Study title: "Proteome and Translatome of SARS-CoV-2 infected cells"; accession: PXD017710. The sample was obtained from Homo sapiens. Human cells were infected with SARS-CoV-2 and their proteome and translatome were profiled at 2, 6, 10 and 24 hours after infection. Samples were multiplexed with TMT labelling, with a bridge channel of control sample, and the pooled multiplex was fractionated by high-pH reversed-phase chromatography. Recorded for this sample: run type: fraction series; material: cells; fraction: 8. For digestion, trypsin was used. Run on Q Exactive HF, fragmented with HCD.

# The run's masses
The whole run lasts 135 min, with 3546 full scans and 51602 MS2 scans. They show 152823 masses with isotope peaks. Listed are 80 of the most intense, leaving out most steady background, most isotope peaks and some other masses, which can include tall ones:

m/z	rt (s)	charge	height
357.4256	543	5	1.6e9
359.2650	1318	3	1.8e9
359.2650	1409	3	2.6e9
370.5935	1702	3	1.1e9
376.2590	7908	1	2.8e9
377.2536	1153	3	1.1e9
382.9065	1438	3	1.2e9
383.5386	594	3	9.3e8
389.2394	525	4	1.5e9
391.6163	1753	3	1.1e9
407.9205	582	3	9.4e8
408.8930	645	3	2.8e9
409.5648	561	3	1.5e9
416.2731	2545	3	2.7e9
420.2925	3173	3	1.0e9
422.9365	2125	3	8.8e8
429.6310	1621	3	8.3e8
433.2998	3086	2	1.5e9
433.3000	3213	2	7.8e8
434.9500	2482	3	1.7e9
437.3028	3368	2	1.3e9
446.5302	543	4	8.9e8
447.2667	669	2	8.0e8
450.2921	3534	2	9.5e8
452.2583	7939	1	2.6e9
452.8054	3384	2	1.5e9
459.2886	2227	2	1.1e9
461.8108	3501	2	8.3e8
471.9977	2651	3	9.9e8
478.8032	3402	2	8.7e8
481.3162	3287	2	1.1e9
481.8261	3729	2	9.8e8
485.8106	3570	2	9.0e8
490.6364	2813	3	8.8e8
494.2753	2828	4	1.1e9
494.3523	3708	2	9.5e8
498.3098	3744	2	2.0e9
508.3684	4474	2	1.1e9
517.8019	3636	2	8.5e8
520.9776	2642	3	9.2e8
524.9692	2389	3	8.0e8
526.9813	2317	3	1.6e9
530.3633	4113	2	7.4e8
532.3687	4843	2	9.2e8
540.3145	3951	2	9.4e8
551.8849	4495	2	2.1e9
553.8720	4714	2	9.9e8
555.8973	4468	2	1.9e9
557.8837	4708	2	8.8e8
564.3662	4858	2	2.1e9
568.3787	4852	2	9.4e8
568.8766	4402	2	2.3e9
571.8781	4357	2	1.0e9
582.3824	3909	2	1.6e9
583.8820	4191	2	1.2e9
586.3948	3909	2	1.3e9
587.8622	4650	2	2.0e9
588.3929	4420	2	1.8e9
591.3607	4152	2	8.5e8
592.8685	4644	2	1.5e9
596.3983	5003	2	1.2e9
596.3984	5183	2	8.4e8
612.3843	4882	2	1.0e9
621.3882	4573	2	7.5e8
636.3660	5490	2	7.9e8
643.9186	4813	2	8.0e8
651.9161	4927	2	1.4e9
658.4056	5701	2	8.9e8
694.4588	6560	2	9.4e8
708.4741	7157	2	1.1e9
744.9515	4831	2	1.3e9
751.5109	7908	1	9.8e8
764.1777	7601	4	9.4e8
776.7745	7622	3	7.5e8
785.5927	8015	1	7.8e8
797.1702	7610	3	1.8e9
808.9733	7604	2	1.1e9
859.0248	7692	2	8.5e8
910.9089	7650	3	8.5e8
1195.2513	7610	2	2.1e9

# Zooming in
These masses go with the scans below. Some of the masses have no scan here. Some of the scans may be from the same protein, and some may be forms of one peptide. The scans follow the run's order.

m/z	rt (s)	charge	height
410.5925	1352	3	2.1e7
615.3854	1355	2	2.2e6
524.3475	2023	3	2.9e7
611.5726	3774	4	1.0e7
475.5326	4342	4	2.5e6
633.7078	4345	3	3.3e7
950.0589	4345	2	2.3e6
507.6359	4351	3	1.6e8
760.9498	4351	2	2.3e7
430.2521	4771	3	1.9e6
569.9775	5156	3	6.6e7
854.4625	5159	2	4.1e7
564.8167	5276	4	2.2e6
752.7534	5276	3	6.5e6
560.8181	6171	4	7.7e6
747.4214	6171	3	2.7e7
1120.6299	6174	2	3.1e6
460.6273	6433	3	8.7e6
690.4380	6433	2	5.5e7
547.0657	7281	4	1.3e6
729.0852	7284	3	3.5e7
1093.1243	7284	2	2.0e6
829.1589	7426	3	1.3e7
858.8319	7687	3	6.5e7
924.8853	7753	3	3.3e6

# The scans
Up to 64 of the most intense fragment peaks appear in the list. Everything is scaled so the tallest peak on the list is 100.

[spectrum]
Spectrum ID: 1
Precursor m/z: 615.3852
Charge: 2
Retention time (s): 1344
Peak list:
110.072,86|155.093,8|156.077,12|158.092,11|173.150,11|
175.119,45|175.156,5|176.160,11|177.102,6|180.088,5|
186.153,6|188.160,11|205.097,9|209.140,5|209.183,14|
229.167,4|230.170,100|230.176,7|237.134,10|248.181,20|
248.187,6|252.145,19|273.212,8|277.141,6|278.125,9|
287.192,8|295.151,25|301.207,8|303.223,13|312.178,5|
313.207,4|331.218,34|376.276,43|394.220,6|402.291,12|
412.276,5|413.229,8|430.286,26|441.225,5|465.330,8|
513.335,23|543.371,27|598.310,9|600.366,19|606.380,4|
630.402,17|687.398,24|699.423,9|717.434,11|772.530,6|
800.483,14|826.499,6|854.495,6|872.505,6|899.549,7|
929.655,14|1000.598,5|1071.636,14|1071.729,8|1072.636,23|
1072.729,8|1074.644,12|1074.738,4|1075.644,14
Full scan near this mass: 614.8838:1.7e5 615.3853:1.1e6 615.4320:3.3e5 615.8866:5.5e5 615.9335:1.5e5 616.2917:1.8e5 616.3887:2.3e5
Marked peaks: H immonium at 110.07, tag ion at 230.17, a1 at 303.22, b1 at 331.22, y1 at 376.28, a2 at 402.29, b2-H2O at 412.28, b2 at 430.29, y2 at 513.34, b3 at 543.37, y3 at 600.37, parent-H2O++ at 606.38, b4 at 630.40, y4 at 687.40, b5-H2O at 699.42, b5 at 717.43, y5 at 800.48, a6 at 826.50, b6 at 854.50, y6 at 899.55
Candidate peptides:
1) (+229.16)-TVLSSHK(+229.16): confident, 99%

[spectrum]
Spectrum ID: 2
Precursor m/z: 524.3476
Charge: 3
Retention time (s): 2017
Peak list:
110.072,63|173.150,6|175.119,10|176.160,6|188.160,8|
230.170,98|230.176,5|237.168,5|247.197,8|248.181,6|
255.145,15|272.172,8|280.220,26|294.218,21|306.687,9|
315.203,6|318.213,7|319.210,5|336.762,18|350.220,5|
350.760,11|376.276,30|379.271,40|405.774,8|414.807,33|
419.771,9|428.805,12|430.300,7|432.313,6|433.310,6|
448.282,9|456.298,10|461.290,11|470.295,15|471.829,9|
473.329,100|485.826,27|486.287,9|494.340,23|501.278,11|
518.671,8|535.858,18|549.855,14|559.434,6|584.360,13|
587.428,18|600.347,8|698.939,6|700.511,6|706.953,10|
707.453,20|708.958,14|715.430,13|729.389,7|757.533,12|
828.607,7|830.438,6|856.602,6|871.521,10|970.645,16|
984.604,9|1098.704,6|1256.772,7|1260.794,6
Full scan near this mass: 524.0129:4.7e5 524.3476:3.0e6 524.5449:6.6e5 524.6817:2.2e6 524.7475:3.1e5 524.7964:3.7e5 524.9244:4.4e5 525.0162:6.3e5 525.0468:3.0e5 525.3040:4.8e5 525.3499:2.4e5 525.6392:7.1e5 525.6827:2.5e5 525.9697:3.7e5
Marked peaks: tag ion at 230.17, y2++ at 237.17, y5+++ at 272.17, b1++ at 294.22, b2++ at 350.76, y1 at 376.28, b3++ at 379.27, b4++ at 428.81, y2-NH3 at 456.30, y2 at 473.33, b5++ at 485.83, parent-NH3+++ at 518.67, b6++ at 549.86, a1 at 559.43, y3-NH3 at 584.36, b1 at 587.43, b2 at 700.51, y4 at 715.43, b3 at 757.53, a4 at 828.61, b4 at 856.60, y6 at 871.52, b5 at 970.65, y7 at 984.60, b6 at 1098.70
Candidate peptides:
1) (+229.16)-K(+229.16)IGVNQPK(+229.16): confident, 99%

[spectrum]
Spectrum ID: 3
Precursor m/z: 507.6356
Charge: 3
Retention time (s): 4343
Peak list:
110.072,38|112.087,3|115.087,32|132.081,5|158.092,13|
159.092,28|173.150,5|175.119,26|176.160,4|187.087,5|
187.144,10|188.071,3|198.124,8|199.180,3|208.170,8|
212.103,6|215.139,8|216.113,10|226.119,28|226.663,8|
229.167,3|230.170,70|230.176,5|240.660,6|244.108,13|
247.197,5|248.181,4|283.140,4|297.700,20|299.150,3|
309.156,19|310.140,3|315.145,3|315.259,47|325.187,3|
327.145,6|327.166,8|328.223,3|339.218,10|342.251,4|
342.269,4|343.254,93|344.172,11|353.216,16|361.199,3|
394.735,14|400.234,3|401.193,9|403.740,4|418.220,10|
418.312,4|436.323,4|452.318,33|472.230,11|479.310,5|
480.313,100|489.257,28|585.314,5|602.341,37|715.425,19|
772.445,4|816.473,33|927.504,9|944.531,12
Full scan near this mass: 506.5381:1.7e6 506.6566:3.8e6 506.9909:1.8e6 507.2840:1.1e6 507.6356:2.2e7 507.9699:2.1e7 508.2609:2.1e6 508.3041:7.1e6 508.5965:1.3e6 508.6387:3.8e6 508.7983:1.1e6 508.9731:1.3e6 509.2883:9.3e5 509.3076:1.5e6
Marked peaks: H immonium at 110.07, R-NH3 immonium at 112.09, y1-NH3 at 158.09, W immonium at 159.09, y1 at 175.12, int(TI-CO) at 187.14, int(PQ-CO) at 198.12, int(TI) at 215.14, int(GW-CO) at 216.11, int(PQ) at 226.12, tag ion at 230.17, b2++ at 240.66, int(GW) at 244.11, int(PQT-H2O) at 309.16, int(AGW) at 315.15, a1 at 315.26, int(PQT) at 327.17, int(TII) at 328.22, b1 at 343.25, y2-NH3 at 344.17, b4++ at 353.22, y2 at 361.20, b5-H2O++ at 394.74, y3-NH3 at 401.19, b5++ at 403.74, y3 at 418.22, a2 at 452.32, y4-NH3 at 472.23, b2 at 480.31, y4 at 489.26, y5-NH3 at 585.31, y5 at 602.34, y6 at 715.43, y7 at 816.47, y8-NH3 at 927.50, y8 at 944.53
Candidate peptides:
1) (+229.16)-IHPQTIIAGWR: confident, 99%

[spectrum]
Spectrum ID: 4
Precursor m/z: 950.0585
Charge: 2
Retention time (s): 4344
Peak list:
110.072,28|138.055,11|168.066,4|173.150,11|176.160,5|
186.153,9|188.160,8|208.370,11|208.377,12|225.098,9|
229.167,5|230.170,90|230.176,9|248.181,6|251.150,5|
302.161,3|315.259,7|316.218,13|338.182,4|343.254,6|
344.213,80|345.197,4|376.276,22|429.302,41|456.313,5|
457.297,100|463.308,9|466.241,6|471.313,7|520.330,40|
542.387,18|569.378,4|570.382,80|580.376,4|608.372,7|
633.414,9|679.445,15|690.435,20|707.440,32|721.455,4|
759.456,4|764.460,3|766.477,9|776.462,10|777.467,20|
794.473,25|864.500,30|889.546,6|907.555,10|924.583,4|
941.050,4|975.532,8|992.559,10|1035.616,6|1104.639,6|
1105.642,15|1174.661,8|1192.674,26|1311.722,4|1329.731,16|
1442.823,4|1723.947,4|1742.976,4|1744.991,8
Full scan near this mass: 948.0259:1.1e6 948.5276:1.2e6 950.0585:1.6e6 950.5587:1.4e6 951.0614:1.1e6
Marked peaks: H immonium at 110.07, int(HS) at 225.10, tag ion at 230.17, int(LH) at 251.15, a1 at 316.22, int(LHS) at 338.18, b1 at 344.21, y1 at 376.28, a2 at 429.30, b2 at 457.30, y2 at 463.31, int(HSLQ) at 466.24, y3 at 520.33, a3 at 542.39, b3 at 570.38, y4 at 633.41, a4 at 679.45, y5 at 690.44, b4 at 707.44, y6-H2O at 759.46, a5 at 766.48, b5-H2O at 776.46, y6 at 777.47, b5 at 794.47, y7 at 864.50, b6-H2O at 889.55, b6 at 907.56, parent-H2O++ at 941.05, y8-NH3 at 975.53, y8 at 992.56, b7 at 1035.62, b8-H2O at 1104.64, y9 at 1105.64, y10-H2O at 1174.66, y10 at 1192.67, y11-H2O at 1311.72, y11 at 1329.73, y12 at 1442.82
Candidate peptides:
1) (+229.16)-NLLHSLQSSGIGSK(+229.16): confident, 99%

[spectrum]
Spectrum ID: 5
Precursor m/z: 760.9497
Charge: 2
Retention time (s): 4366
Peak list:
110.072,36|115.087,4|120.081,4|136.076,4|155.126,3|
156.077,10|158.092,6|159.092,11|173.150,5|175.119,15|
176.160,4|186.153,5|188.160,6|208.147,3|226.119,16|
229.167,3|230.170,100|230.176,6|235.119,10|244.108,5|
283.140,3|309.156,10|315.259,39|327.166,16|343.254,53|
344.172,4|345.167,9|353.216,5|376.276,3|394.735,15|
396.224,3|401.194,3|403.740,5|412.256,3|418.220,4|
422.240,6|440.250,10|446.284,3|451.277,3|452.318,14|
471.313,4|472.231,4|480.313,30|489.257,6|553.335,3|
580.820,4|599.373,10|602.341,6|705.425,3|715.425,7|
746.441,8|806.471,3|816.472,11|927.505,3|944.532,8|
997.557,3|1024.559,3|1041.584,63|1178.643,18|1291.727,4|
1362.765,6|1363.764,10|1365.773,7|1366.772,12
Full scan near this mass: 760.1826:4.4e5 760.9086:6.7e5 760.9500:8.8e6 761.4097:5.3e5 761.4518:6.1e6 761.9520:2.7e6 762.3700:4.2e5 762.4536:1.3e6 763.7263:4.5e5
The same neutral mass as scan 3, at another charge and at about the same time. The peaks in common include that scan's b5++, y1, y3, y4, y5, y6, y7 and y8.
Marked peaks: H immonium at 110.07, y1-NH3 at 158.09, W immonium at 159.09, y1 at 175.12, int(PQ) at 226.12, tag ion at 230.17, int(HP) at 235.12, int(GW) at 244.11, int(PQT-H2O) at 309.16, a1 at 315.26, int(PQT) at 327.17, b1 at 343.25, y2-NH3 at 344.17, b5-H2O++ at 394.74, y3-NH3 at 401.19, b5++ at 403.74, y3 at 418.22, int(PQTI) at 440.25, b6-H2O++ at 451.28, a2 at 452.32, y4-NH3 at 472.23, b2 at 480.31, y4 at 489.26, int(PQTII) at 553.34, y10-H2O++ at 580.82, y5 at 602.34, b4 at 705.43, y6 at 715.43, b5 at 806.47, y7 at 816.47, y8-NH3 at 927.51, y8 at 944.53, y9-NH3 at 1024.56, y9 at 1041.58, y10 at 1178.64
Candidate peptides:
1) (+229.16)-IHPQTIIAGWR: confident, 99%

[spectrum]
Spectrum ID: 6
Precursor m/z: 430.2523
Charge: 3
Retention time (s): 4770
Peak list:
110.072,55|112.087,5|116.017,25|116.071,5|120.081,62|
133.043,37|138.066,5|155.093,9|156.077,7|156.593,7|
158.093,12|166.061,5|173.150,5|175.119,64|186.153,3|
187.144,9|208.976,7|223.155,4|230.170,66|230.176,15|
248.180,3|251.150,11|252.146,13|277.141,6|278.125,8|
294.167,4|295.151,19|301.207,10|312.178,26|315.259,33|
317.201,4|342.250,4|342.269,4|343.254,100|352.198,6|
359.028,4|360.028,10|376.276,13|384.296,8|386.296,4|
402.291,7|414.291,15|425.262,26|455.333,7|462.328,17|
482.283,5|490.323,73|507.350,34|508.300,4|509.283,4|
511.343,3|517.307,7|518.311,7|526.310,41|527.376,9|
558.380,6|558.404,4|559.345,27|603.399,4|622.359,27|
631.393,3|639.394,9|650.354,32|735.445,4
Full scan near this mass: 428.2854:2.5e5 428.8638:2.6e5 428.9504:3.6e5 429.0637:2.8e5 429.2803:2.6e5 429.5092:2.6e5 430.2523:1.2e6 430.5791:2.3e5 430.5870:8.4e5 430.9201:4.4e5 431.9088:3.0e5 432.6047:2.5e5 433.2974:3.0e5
Marked peaks: H immonium at 110.07, R-NH3 immonium at 112.09, F immonium at 120.08, C(cam) immonium at 133.04, y2++ at 156.59, y1-NH3 at 158.09, y1 at 175.12, int(LH-CO) at 223.16, tag ion at 230.17, int(LH) at 251.15, y2-H2O at 294.17, y2-NH3 at 295.15, y2 at 312.18, a1 at 315.26, b1 at 343.25, int(TLH) at 352.20, y3 at 425.26, a2 at 462.33, b2 at 490.32, y4-H2O at 508.30, y4-NH3 at 509.28, y4 at 526.31, a3 at 622.36, y5 at 639.39, b3 at 650.35
Candidate peptides:
1) (+229.16)-LFC(+57.02)LTLHR: confident, 99%

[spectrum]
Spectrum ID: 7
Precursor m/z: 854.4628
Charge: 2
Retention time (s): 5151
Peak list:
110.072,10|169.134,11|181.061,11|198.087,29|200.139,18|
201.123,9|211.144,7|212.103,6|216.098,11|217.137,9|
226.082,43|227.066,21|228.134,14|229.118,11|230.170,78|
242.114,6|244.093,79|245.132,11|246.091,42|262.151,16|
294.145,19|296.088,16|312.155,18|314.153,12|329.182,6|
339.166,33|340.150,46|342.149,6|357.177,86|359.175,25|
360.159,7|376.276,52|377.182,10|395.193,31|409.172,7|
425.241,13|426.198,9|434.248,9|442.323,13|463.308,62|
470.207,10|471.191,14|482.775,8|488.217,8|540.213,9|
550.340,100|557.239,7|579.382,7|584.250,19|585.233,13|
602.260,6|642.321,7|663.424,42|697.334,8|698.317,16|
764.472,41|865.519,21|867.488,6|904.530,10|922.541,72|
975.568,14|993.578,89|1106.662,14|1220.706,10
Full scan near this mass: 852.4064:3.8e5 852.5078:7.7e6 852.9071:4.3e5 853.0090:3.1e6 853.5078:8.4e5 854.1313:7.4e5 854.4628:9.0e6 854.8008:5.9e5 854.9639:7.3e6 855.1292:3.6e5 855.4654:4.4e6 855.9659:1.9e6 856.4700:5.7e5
Marked peaks: int(NI-CO) at 200.14, int(LS) at 201.12, a2 at 216.10, int(LM-CO) at 217.14, b2-H2O at 226.08, b2-NH3 at 227.07, int(NI) at 228.13, int(DL) at 229.12, tag ion at 230.17, b2 at 244.09, int(LM) at 245.13, int(MN) at 246.09, a3 at 329.18, b3-H2O at 339.17, b3-NH3 at 340.15, b3 at 357.18, int(LMN) at 359.18, int(DLM) at 360.16, y1 at 376.28, y2 at 463.31, b4-H2O at 470.21, b4-NH3 at 471.19, b4 at 488.22, y3 at 550.34, b5-H2O at 584.25, b5-NH3 at 585.23, b5 at 602.26, y4 at 663.42, b6-H2O at 697.33, b6-NH3 at 698.32, y5 at 764.47, y6 at 865.52, y7-H2O at 904.53, y7 at 922.54, y8-H2O at 975.57, y8 at 993.58, y9 at 1106.66, y10 at 1220.71
Candidate peptides:
1) QDLMNIAGTTLSSK(+229.16): confident, 99%

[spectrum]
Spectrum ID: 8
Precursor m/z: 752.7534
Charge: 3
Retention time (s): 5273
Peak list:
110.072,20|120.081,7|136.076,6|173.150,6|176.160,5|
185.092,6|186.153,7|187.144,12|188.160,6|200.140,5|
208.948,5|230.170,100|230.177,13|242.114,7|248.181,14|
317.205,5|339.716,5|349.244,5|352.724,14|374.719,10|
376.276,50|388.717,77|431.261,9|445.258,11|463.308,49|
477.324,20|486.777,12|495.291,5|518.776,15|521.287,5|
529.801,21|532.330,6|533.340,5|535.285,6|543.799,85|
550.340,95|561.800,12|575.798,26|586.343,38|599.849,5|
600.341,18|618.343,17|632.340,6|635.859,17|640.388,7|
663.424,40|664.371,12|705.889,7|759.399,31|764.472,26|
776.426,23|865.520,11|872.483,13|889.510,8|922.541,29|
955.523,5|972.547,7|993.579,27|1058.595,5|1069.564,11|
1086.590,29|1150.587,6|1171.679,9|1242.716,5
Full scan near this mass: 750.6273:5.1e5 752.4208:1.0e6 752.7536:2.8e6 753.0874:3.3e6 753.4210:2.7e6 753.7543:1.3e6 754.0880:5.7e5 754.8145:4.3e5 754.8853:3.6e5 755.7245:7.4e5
Compared with scan 7, this peptide measures about 548.33 Da heavier. The peaks in common include scan 7's y1, y2, y3, y4, y5, y6, y7 and y8. Moved by the same mass: that scan's b5 to 1150.59 (b7 here).
Marked peaks: F immonium at 120.08, tag ion at 230.17, a1 at 349.24, y1 at 376.28, b4++ at 388.72, b5++ at 445.26, y2 at 463.31, b6++ at 518.78, y3-H2O at 532.33, b2 at 533.34, y3 at 550.34, b7++ at 575.80, b8++ at 632.34, y4 at 663.42, b4-NH3 at 759.40, y5 at 764.47, b4 at 776.43, y6 at 865.52, b5-NH3 at 872.48, b5 at 889.51, y7 at 922.54, b6-CH4SO at 972.55, y8 at 993.58, b7-CH4SO at 1086.59, b7 at 1150.59
Candidate peptides:
1) (+229.16)-FRQDLM(+15.99)NIAGTTLSSK(+229.16): confident, 99%

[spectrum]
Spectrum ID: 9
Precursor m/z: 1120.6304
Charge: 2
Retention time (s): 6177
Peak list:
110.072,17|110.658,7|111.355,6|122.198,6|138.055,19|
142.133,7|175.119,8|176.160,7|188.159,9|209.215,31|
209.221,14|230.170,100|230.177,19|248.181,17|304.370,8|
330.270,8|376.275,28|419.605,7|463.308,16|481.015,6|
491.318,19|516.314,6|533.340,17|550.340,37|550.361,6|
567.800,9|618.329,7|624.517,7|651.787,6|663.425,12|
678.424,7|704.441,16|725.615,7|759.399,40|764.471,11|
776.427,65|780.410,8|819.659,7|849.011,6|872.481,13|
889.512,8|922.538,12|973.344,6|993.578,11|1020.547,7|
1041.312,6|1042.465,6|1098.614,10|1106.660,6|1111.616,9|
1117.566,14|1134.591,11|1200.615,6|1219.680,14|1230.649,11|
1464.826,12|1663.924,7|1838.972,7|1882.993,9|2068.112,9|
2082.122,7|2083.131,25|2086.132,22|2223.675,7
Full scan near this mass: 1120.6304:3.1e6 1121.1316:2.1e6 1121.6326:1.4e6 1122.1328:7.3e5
Compared with scan 8, this peptide measures about 15.99 Da lighter. Recurring here: scan 8's b5, y1, y2, y3, y4, y5, y7 and y8. Shifted by that mass: scan 8's b7 to 1134.59.
Marked peaks: tag ion at 230.17, y1 at 376.28, y2 at 463.31, b2-NH3 at 516.31, b2 at 533.34, y3 at 550.34, y4 at 663.43, b4-NH3 at 759.40, y5 at 764.47, b4 at 776.43, b12-H2O++ at 780.41, b5-NH3 at 872.48, b5 at 889.51, y7 at 922.54, y8 at 993.58, b6 at 1020.55, y9 at 1106.66, parent-H2O++ at 1111.62, b7-NH3 at 1117.57, b7 at 1134.59, b8-NH3 at 1230.65, y12 at 1464.83
Candidate peptides:
1) (+229.16)-FRQDLMNIAGTTLSSK(+229.16): confident, 99%

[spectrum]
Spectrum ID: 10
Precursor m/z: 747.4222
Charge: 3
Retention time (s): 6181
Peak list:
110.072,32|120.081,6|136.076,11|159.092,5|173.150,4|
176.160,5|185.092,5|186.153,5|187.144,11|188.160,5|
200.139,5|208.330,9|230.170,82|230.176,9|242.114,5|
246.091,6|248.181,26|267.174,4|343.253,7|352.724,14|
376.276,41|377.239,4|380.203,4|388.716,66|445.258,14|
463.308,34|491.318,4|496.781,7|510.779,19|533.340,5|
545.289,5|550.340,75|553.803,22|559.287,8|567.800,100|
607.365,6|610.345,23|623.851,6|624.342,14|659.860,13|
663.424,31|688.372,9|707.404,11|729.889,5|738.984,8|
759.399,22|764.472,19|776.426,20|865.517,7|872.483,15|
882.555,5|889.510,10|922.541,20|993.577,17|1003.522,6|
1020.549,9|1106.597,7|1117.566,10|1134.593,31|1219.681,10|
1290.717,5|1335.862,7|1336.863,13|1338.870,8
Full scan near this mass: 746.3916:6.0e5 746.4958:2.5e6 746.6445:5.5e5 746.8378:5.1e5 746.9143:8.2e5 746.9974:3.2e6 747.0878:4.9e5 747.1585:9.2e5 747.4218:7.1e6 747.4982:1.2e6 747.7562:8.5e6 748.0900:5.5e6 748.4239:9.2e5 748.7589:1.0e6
Same neutral mass as scan 9, at another charge and at about the same time. Recurring here: scan 9's b7, y1, y2, y3, y4, y5, y7 and y8.
Marked peaks: F immonium at 120.08, tag ion at 230.17, int(MN) at 246.09, b2++ at 267.17, y1 at 376.28, b1 at 377.24, b4-NH3++ at 380.20, b4++ at 388.72, b5++ at 445.26, y2 at 463.31, b6++ at 510.78, b2 at 533.34, y3 at 550.34, b7-NH3++ at 559.29, b7++ at 567.80, b8++ at 624.34, b9++ at 659.86, y4 at 663.42, b10++ at 688.37, b11-H2O++ at 729.89, b4-NH3 at 759.40, y5 at 764.47, b4 at 776.43, y6 at 865.52, b5-NH3 at 872.48, b5 at 889.51, y7 at 922.54, y8 at 993.58, b6-NH3 at 1003.52, b6 at 1020.55, a7 at 1106.60, b7-NH3 at 1117.57, b7 at 1134.59
Candidate peptides:
1) (+229.16)-FRQDLMNIAGTTLSSK(+229.16): confident, 99%

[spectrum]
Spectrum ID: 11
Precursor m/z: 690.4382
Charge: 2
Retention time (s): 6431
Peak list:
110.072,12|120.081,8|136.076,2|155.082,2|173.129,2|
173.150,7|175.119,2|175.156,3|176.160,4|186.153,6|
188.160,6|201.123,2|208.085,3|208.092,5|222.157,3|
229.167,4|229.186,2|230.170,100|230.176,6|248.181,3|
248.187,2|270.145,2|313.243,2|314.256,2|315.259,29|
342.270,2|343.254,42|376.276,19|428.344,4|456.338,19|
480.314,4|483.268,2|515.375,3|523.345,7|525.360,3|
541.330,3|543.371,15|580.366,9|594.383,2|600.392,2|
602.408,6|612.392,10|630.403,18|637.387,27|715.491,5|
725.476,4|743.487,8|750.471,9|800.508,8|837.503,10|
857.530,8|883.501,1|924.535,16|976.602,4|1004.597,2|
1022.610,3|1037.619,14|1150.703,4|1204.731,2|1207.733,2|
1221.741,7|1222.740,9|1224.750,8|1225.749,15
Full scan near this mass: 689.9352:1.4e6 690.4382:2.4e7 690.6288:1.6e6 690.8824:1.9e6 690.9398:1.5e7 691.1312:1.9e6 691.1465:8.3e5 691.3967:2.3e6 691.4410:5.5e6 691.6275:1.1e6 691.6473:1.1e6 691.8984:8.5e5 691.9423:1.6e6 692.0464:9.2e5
Marked peaks: F immonium at 120.08, int(LS-CO) at 173.13, int(LS) at 201.12, tag ion at 230.17, a1 at 315.26, b1 at 343.25, y1 at 376.28, a2 at 428.34, b2 at 456.34, a3 at 515.38, y2 at 523.35, b3-H2O at 525.36, b3 at 543.37, y3 at 580.37, a4 at 602.41, b4-H2O at 612.39, b4 at 630.40, y4 at 637.39, a5 at 715.49, b5-H2O at 725.48, b5 at 743.49, y5 at 750.47, b6 at 800.51, y6 at 837.50, b7 at 857.53, y7 at 924.54, a8 at 976.60, b8 at 1004.60, y8 at 1037.62
Candidate peptides:
1) (+229.16)-LLSSLGGFK(+229.16): confident, 99%

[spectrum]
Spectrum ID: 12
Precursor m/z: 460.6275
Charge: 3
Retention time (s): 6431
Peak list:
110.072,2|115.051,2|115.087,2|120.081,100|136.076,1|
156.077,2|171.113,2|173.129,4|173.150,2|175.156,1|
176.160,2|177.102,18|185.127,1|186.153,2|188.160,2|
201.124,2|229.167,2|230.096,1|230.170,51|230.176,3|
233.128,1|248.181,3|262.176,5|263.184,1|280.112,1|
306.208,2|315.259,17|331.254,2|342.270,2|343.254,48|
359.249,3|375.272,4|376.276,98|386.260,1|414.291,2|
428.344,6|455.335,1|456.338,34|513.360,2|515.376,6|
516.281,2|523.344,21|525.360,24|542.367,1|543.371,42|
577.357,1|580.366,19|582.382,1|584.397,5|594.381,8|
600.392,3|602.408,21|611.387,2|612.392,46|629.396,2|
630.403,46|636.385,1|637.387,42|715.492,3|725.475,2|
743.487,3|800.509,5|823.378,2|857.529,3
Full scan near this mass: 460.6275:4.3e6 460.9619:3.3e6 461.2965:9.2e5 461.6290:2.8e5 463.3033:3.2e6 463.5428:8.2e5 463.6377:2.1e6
The same neutral mass as scan 11, in a different charge state and at about the same time. Recurring here: that scan's b4, b5, b6, b7, y1, y2, y3 and y4.
Marked peaks: int(GG) at 115.05, F immonium at 120.08, int(LG) at 171.11, int(LS-CO) at 173.13, int(LS) at 201.12, tag ion at 230.17, y2++ at 262.18, a1 at 315.26, b1 at 343.25, y1-NH3 at 359.25, y1 at 376.28, a2 at 428.34, b2 at 456.34, a3 at 515.38, y2 at 523.34, b3-H2O at 525.36, b3 at 543.37, y3 at 580.37, a4 at 602.41, b4-H2O at 612.39, b4 at 630.40, y4 at 637.39, a5 at 715.49, b5-H2O at 725.48, b5 at 743.49, b6 at 800.51, b7 at 857.53
Candidate peptides:
1) (+229.16)-LLSSLGGFK(+229.16): confident, 99%

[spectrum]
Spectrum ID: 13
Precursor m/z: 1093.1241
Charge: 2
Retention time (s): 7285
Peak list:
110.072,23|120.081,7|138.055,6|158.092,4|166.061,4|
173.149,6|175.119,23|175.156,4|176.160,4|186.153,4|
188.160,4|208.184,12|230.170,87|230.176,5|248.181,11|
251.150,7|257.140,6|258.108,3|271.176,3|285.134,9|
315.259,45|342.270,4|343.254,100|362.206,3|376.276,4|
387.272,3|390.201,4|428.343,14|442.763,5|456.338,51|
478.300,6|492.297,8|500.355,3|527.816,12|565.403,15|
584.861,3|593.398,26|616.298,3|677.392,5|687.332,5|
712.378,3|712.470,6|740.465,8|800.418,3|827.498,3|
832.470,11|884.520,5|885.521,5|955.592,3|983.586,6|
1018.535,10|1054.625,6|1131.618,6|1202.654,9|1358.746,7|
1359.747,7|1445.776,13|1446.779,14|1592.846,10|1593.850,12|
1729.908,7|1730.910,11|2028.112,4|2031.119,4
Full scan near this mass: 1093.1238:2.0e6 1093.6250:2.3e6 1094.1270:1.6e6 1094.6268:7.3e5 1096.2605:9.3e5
Marked peaks: H immonium at 110.07, F immonium at 120.08, y1-NH3 at 158.09, y1 at 175.12, tag ion at 230.17, int(IH) at 251.15, int(HF-CO) at 257.14, int(GEA) at 258.11, y2-NH3 at 271.18, int(HF) at 285.13, a1 at 315.26, b1 at 343.25, y3 at 387.27, a2 at 428.34, b2 at 456.34, y4 at 500.36, a3 at 565.40, b3 at 593.40, b11++ at 677.39, a4 at 712.47, b4 at 740.47, b5 at 827.50, y7 at 832.47, b6 at 884.52, b6 isotope at 885.52, a7 at 955.59, b7 at 983.59, y9 at 1018.54, b8 at 1054.63, y10 at 1131.62, y11 at 1202.65, y13 at 1358.75, y13 isotope at 1359.75, y14 at 1445.78, y14 isotope at 1446.78, y15 at 1592.85, y15 isotope at 1593.85, y16 at 1729.91, y16 isotope at 1730.91
Candidate peptides:
1) (+229.16)-LIHFSGVALGEAC(+57.02)TIVLR: confident, 99%

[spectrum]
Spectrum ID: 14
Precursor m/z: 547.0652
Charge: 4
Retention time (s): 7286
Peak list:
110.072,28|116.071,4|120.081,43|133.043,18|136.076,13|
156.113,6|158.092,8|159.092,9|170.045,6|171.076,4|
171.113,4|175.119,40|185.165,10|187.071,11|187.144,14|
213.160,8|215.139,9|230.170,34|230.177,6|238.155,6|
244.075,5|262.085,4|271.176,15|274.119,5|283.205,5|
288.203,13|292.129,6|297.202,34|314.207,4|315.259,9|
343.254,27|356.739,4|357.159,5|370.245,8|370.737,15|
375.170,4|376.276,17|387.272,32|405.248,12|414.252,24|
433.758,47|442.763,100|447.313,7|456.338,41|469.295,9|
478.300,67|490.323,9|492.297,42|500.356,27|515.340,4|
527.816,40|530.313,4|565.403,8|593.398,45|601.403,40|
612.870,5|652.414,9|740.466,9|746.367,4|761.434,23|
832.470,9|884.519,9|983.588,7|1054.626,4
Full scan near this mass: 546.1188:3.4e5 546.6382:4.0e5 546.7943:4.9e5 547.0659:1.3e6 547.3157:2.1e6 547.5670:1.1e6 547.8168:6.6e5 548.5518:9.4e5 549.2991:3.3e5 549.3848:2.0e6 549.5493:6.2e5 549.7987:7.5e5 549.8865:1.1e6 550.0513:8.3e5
Same neutral mass as scan 13, at another charge and at about the same time. Recurring here: scan 13's b4, b6, b7, b8, y1, y3, y4 and y7.
Marked peaks: H immonium at 110.07, F immonium at 120.08, C(cam) immonium at 133.04, y1-NH3 at 158.09, int(VA) at 171.11, y1 at 175.12, int(IV-CO) at 185.17, int(GE) at 187.07, int(TI-CO) at 187.14, int(IV) at 213.16, int(TI) at 215.14, tag ion at 230.17, int(C(+57.02)T-H2O) at 244.08, int(C(+57.02)T) at 262.09, y2-NH3 at 271.18, int(FSG-H2O) at 274.12, y2 at 288.20, int(FSG) at 292.13, b3++ at 297.20, int(TIV) at 314.21, a1 at 315.26, b1 at 343.25, int(C(+57.02)TI-H2O) at 357.16, y3-NH3 at 370.25, b4++ at 370.74, int(C(+57.02)TI) at 375.17, y3 at 387.27, b5-H2O++ at 405.25, b5++ at 414.25, b6-H2O++ at 433.76, b6++ at 442.76, b2 at 456.34, b7++ at 492.30, y4 at 500.36, b8++ at 527.82, a3 at 565.40, b3 at 593.40, y5 at 601.40, b10++ at 612.87, b4 at 740.47, y6 at 761.43, y7 at 832.47, b6 at 884.52, b7 at 983.59, b8 at 1054.63
Candidate peptides:
1) (+229.16)-LIHFSGVALGEAC(+57.02)TIVLR: confident, 99%

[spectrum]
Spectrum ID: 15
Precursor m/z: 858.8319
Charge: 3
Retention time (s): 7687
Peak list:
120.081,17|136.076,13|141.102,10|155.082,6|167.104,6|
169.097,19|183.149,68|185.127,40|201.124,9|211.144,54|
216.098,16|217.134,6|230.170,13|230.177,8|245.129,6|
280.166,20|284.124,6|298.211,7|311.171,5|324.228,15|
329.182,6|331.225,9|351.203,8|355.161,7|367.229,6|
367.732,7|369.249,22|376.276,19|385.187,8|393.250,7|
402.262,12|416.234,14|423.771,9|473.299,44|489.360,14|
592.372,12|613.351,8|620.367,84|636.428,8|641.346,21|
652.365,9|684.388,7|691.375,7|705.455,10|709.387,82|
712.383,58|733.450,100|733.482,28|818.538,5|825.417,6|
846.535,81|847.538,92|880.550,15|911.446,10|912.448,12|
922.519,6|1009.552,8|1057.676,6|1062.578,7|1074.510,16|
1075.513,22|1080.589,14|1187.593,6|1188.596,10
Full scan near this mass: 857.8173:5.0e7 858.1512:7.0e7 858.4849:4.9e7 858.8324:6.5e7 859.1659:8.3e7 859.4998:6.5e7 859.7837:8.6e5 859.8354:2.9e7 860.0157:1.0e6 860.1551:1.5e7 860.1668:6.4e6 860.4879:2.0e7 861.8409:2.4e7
Marked peaks: F immonium at 120.08, tag ion at 230.17, y1 at 376.28, b2 at 416.23, y2 at 489.36, a5 at 613.35, y3 at 636.43, b5 at 641.35, a6 at 684.39, b6 at 712.38, y4 at 733.48, y5 at 880.55, b8 at 922.52, b9 at 1009.55, b10-H2O at 1062.58, b10 at 1080.59
Candidate peptides:
1) (+229.16)-GEPGAAPLSAPAFSLVFPFLK(+229.16): confident, 99%

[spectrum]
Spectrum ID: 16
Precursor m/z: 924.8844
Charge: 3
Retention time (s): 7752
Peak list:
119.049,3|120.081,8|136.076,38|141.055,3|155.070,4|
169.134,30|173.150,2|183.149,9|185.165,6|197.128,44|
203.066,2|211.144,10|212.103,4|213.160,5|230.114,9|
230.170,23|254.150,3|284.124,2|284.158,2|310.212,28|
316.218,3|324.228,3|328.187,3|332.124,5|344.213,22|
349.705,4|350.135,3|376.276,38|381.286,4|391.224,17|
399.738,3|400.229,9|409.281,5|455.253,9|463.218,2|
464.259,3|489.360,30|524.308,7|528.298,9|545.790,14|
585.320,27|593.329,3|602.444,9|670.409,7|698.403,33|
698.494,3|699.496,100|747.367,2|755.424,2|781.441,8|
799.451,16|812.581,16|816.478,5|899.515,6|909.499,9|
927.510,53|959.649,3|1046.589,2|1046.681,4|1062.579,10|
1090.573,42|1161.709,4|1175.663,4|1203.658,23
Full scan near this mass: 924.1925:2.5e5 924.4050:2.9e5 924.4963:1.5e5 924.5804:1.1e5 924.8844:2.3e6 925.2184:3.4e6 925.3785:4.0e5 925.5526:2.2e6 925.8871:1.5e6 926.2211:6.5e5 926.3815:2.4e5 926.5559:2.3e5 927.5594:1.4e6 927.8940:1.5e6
Marked peaks: F immonium at 120.08, Y immonium at 136.08, int(PV-CO) at 169.13, int(IP-CO) at 183.15, int(VL-CO) at 185.17, int(PV) at 197.13, int(DS) at 203.07, int(IP) at 211.14, int(TQ-H2O) at 212.10, int(VL) at 213.16, int(TQ) at 230.11, tag ion at 230.17, int(IPV) at 310.21, a1 at 316.22, int(LPL) at 324.23, int(LVD) at 328.19, int(DSF-H2O) at 332.12, b1 at 344.21, int(DSF) at 350.14, y1 at 376.28, int(PVLV) at 409.28, int(DSFL) at 463.22, y2 at 489.36, int(PVLVD) at 524.31, b3 at 528.30, b4 at 585.32, y3 at 602.44, a5 at 670.41, b5 at 698.40, y4 at 699.50, b6-H2O at 781.44, b6 at 799.45, y5 at 812.58, a7 at 899.52, b7-H2O at 909.50, b7 at 927.51, y6 at 959.65, y7 at 1046.68, a8 at 1062.58, b8 at 1090.57, y8 at 1161.71, a9 at 1175.66, b9 at 1203.66
Candidate peptides:
1) (+229.16)-NPSGLTQYIPVLVDSFLPLLK(+229.16): confident, 99%

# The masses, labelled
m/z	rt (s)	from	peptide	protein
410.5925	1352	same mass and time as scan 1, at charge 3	(+229.16)-TVLSSHK(+229.16)	GCN1
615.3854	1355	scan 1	(+229.16)-TVLSSHK(+229.16)	GCN1
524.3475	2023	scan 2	(+229.16)-K(+229.16)IGVNQPK(+229.16)	CCT2
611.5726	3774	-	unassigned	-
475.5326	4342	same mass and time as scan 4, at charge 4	(+229.16)-NLLHSLQSSGIGSK(+229.16)	GCN1
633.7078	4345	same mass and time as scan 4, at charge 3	(+229.16)-NLLHSLQSSGIGSK(+229.16)	GCN1
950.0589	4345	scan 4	(+229.16)-NLLHSLQSSGIGSK(+229.16)	GCN1
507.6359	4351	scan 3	(+229.16)-IHPQTIIAGWR	CCT2
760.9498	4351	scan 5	(+229.16)-IHPQTIIAGWR	CCT2
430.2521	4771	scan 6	(+229.16)-LFC(+57.02)LTLHR	GCN1
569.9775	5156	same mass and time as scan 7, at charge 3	QDLMNIAGTTLSSK(+229.16)	CCT2
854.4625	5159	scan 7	QDLMNIAGTTLSSK(+229.16)	CCT2
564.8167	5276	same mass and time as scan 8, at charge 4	(+229.16)-FRQDLM(+15.99)NIAGTTLSSK(+229.16)	CCT2
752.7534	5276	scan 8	(+229.16)-FRQDLM(+15.99)NIAGTTLSSK(+229.16)	CCT2
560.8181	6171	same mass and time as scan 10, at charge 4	(+229.16)-FRQDLMNIAGTTLSSK(+229.16)	CCT2
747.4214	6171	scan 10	(+229.16)-FRQDLMNIAGTTLSSK(+229.16)	CCT2
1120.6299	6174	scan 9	(+229.16)-FRQDLMNIAGTTLSSK(+229.16)	CCT2
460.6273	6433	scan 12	(+229.16)-LLSSLGGFK(+229.16)	GCN1
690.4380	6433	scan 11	(+229.16)-LLSSLGGFK(+229.16)	GCN1
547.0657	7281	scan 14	(+229.16)-LIHFSGVALGEAC(+57.02)TIVLR	CCT2
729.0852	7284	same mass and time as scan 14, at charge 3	(+229.16)-LIHFSGVALGEAC(+57.02)TIVLR	CCT2
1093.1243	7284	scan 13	(+229.16)-LIHFSGVALGEAC(+57.02)TIVLR	CCT2
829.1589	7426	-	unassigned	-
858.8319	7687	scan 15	(+229.16)-GEPGAAPLSAPAFSLVFPFLK(+229.16)	GCN1
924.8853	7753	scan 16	(+229.16)-NPSGLTQYIPVLVDSFLPLLK(+229.16)	GCN1

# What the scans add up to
- Scans 1, 4, 6, 11, 12, 15 and 16: 6 peptides of Stalled ribosome sensor GCN1 (GCN1, Q92616). These scans cover residues 53-60, 88-101, 591-599, 610-616, 869-889 and 966-986 of its 2671 residues.
- Scans 2, 3, 5, 7, 8, 9, 10, 13 and 14: 5 peptides of T-complex protein 1 subunit beta (CCT2, P78371). These scans cover residues 121-131, 155-170, 223-230 and 359-376 of its 535 residues.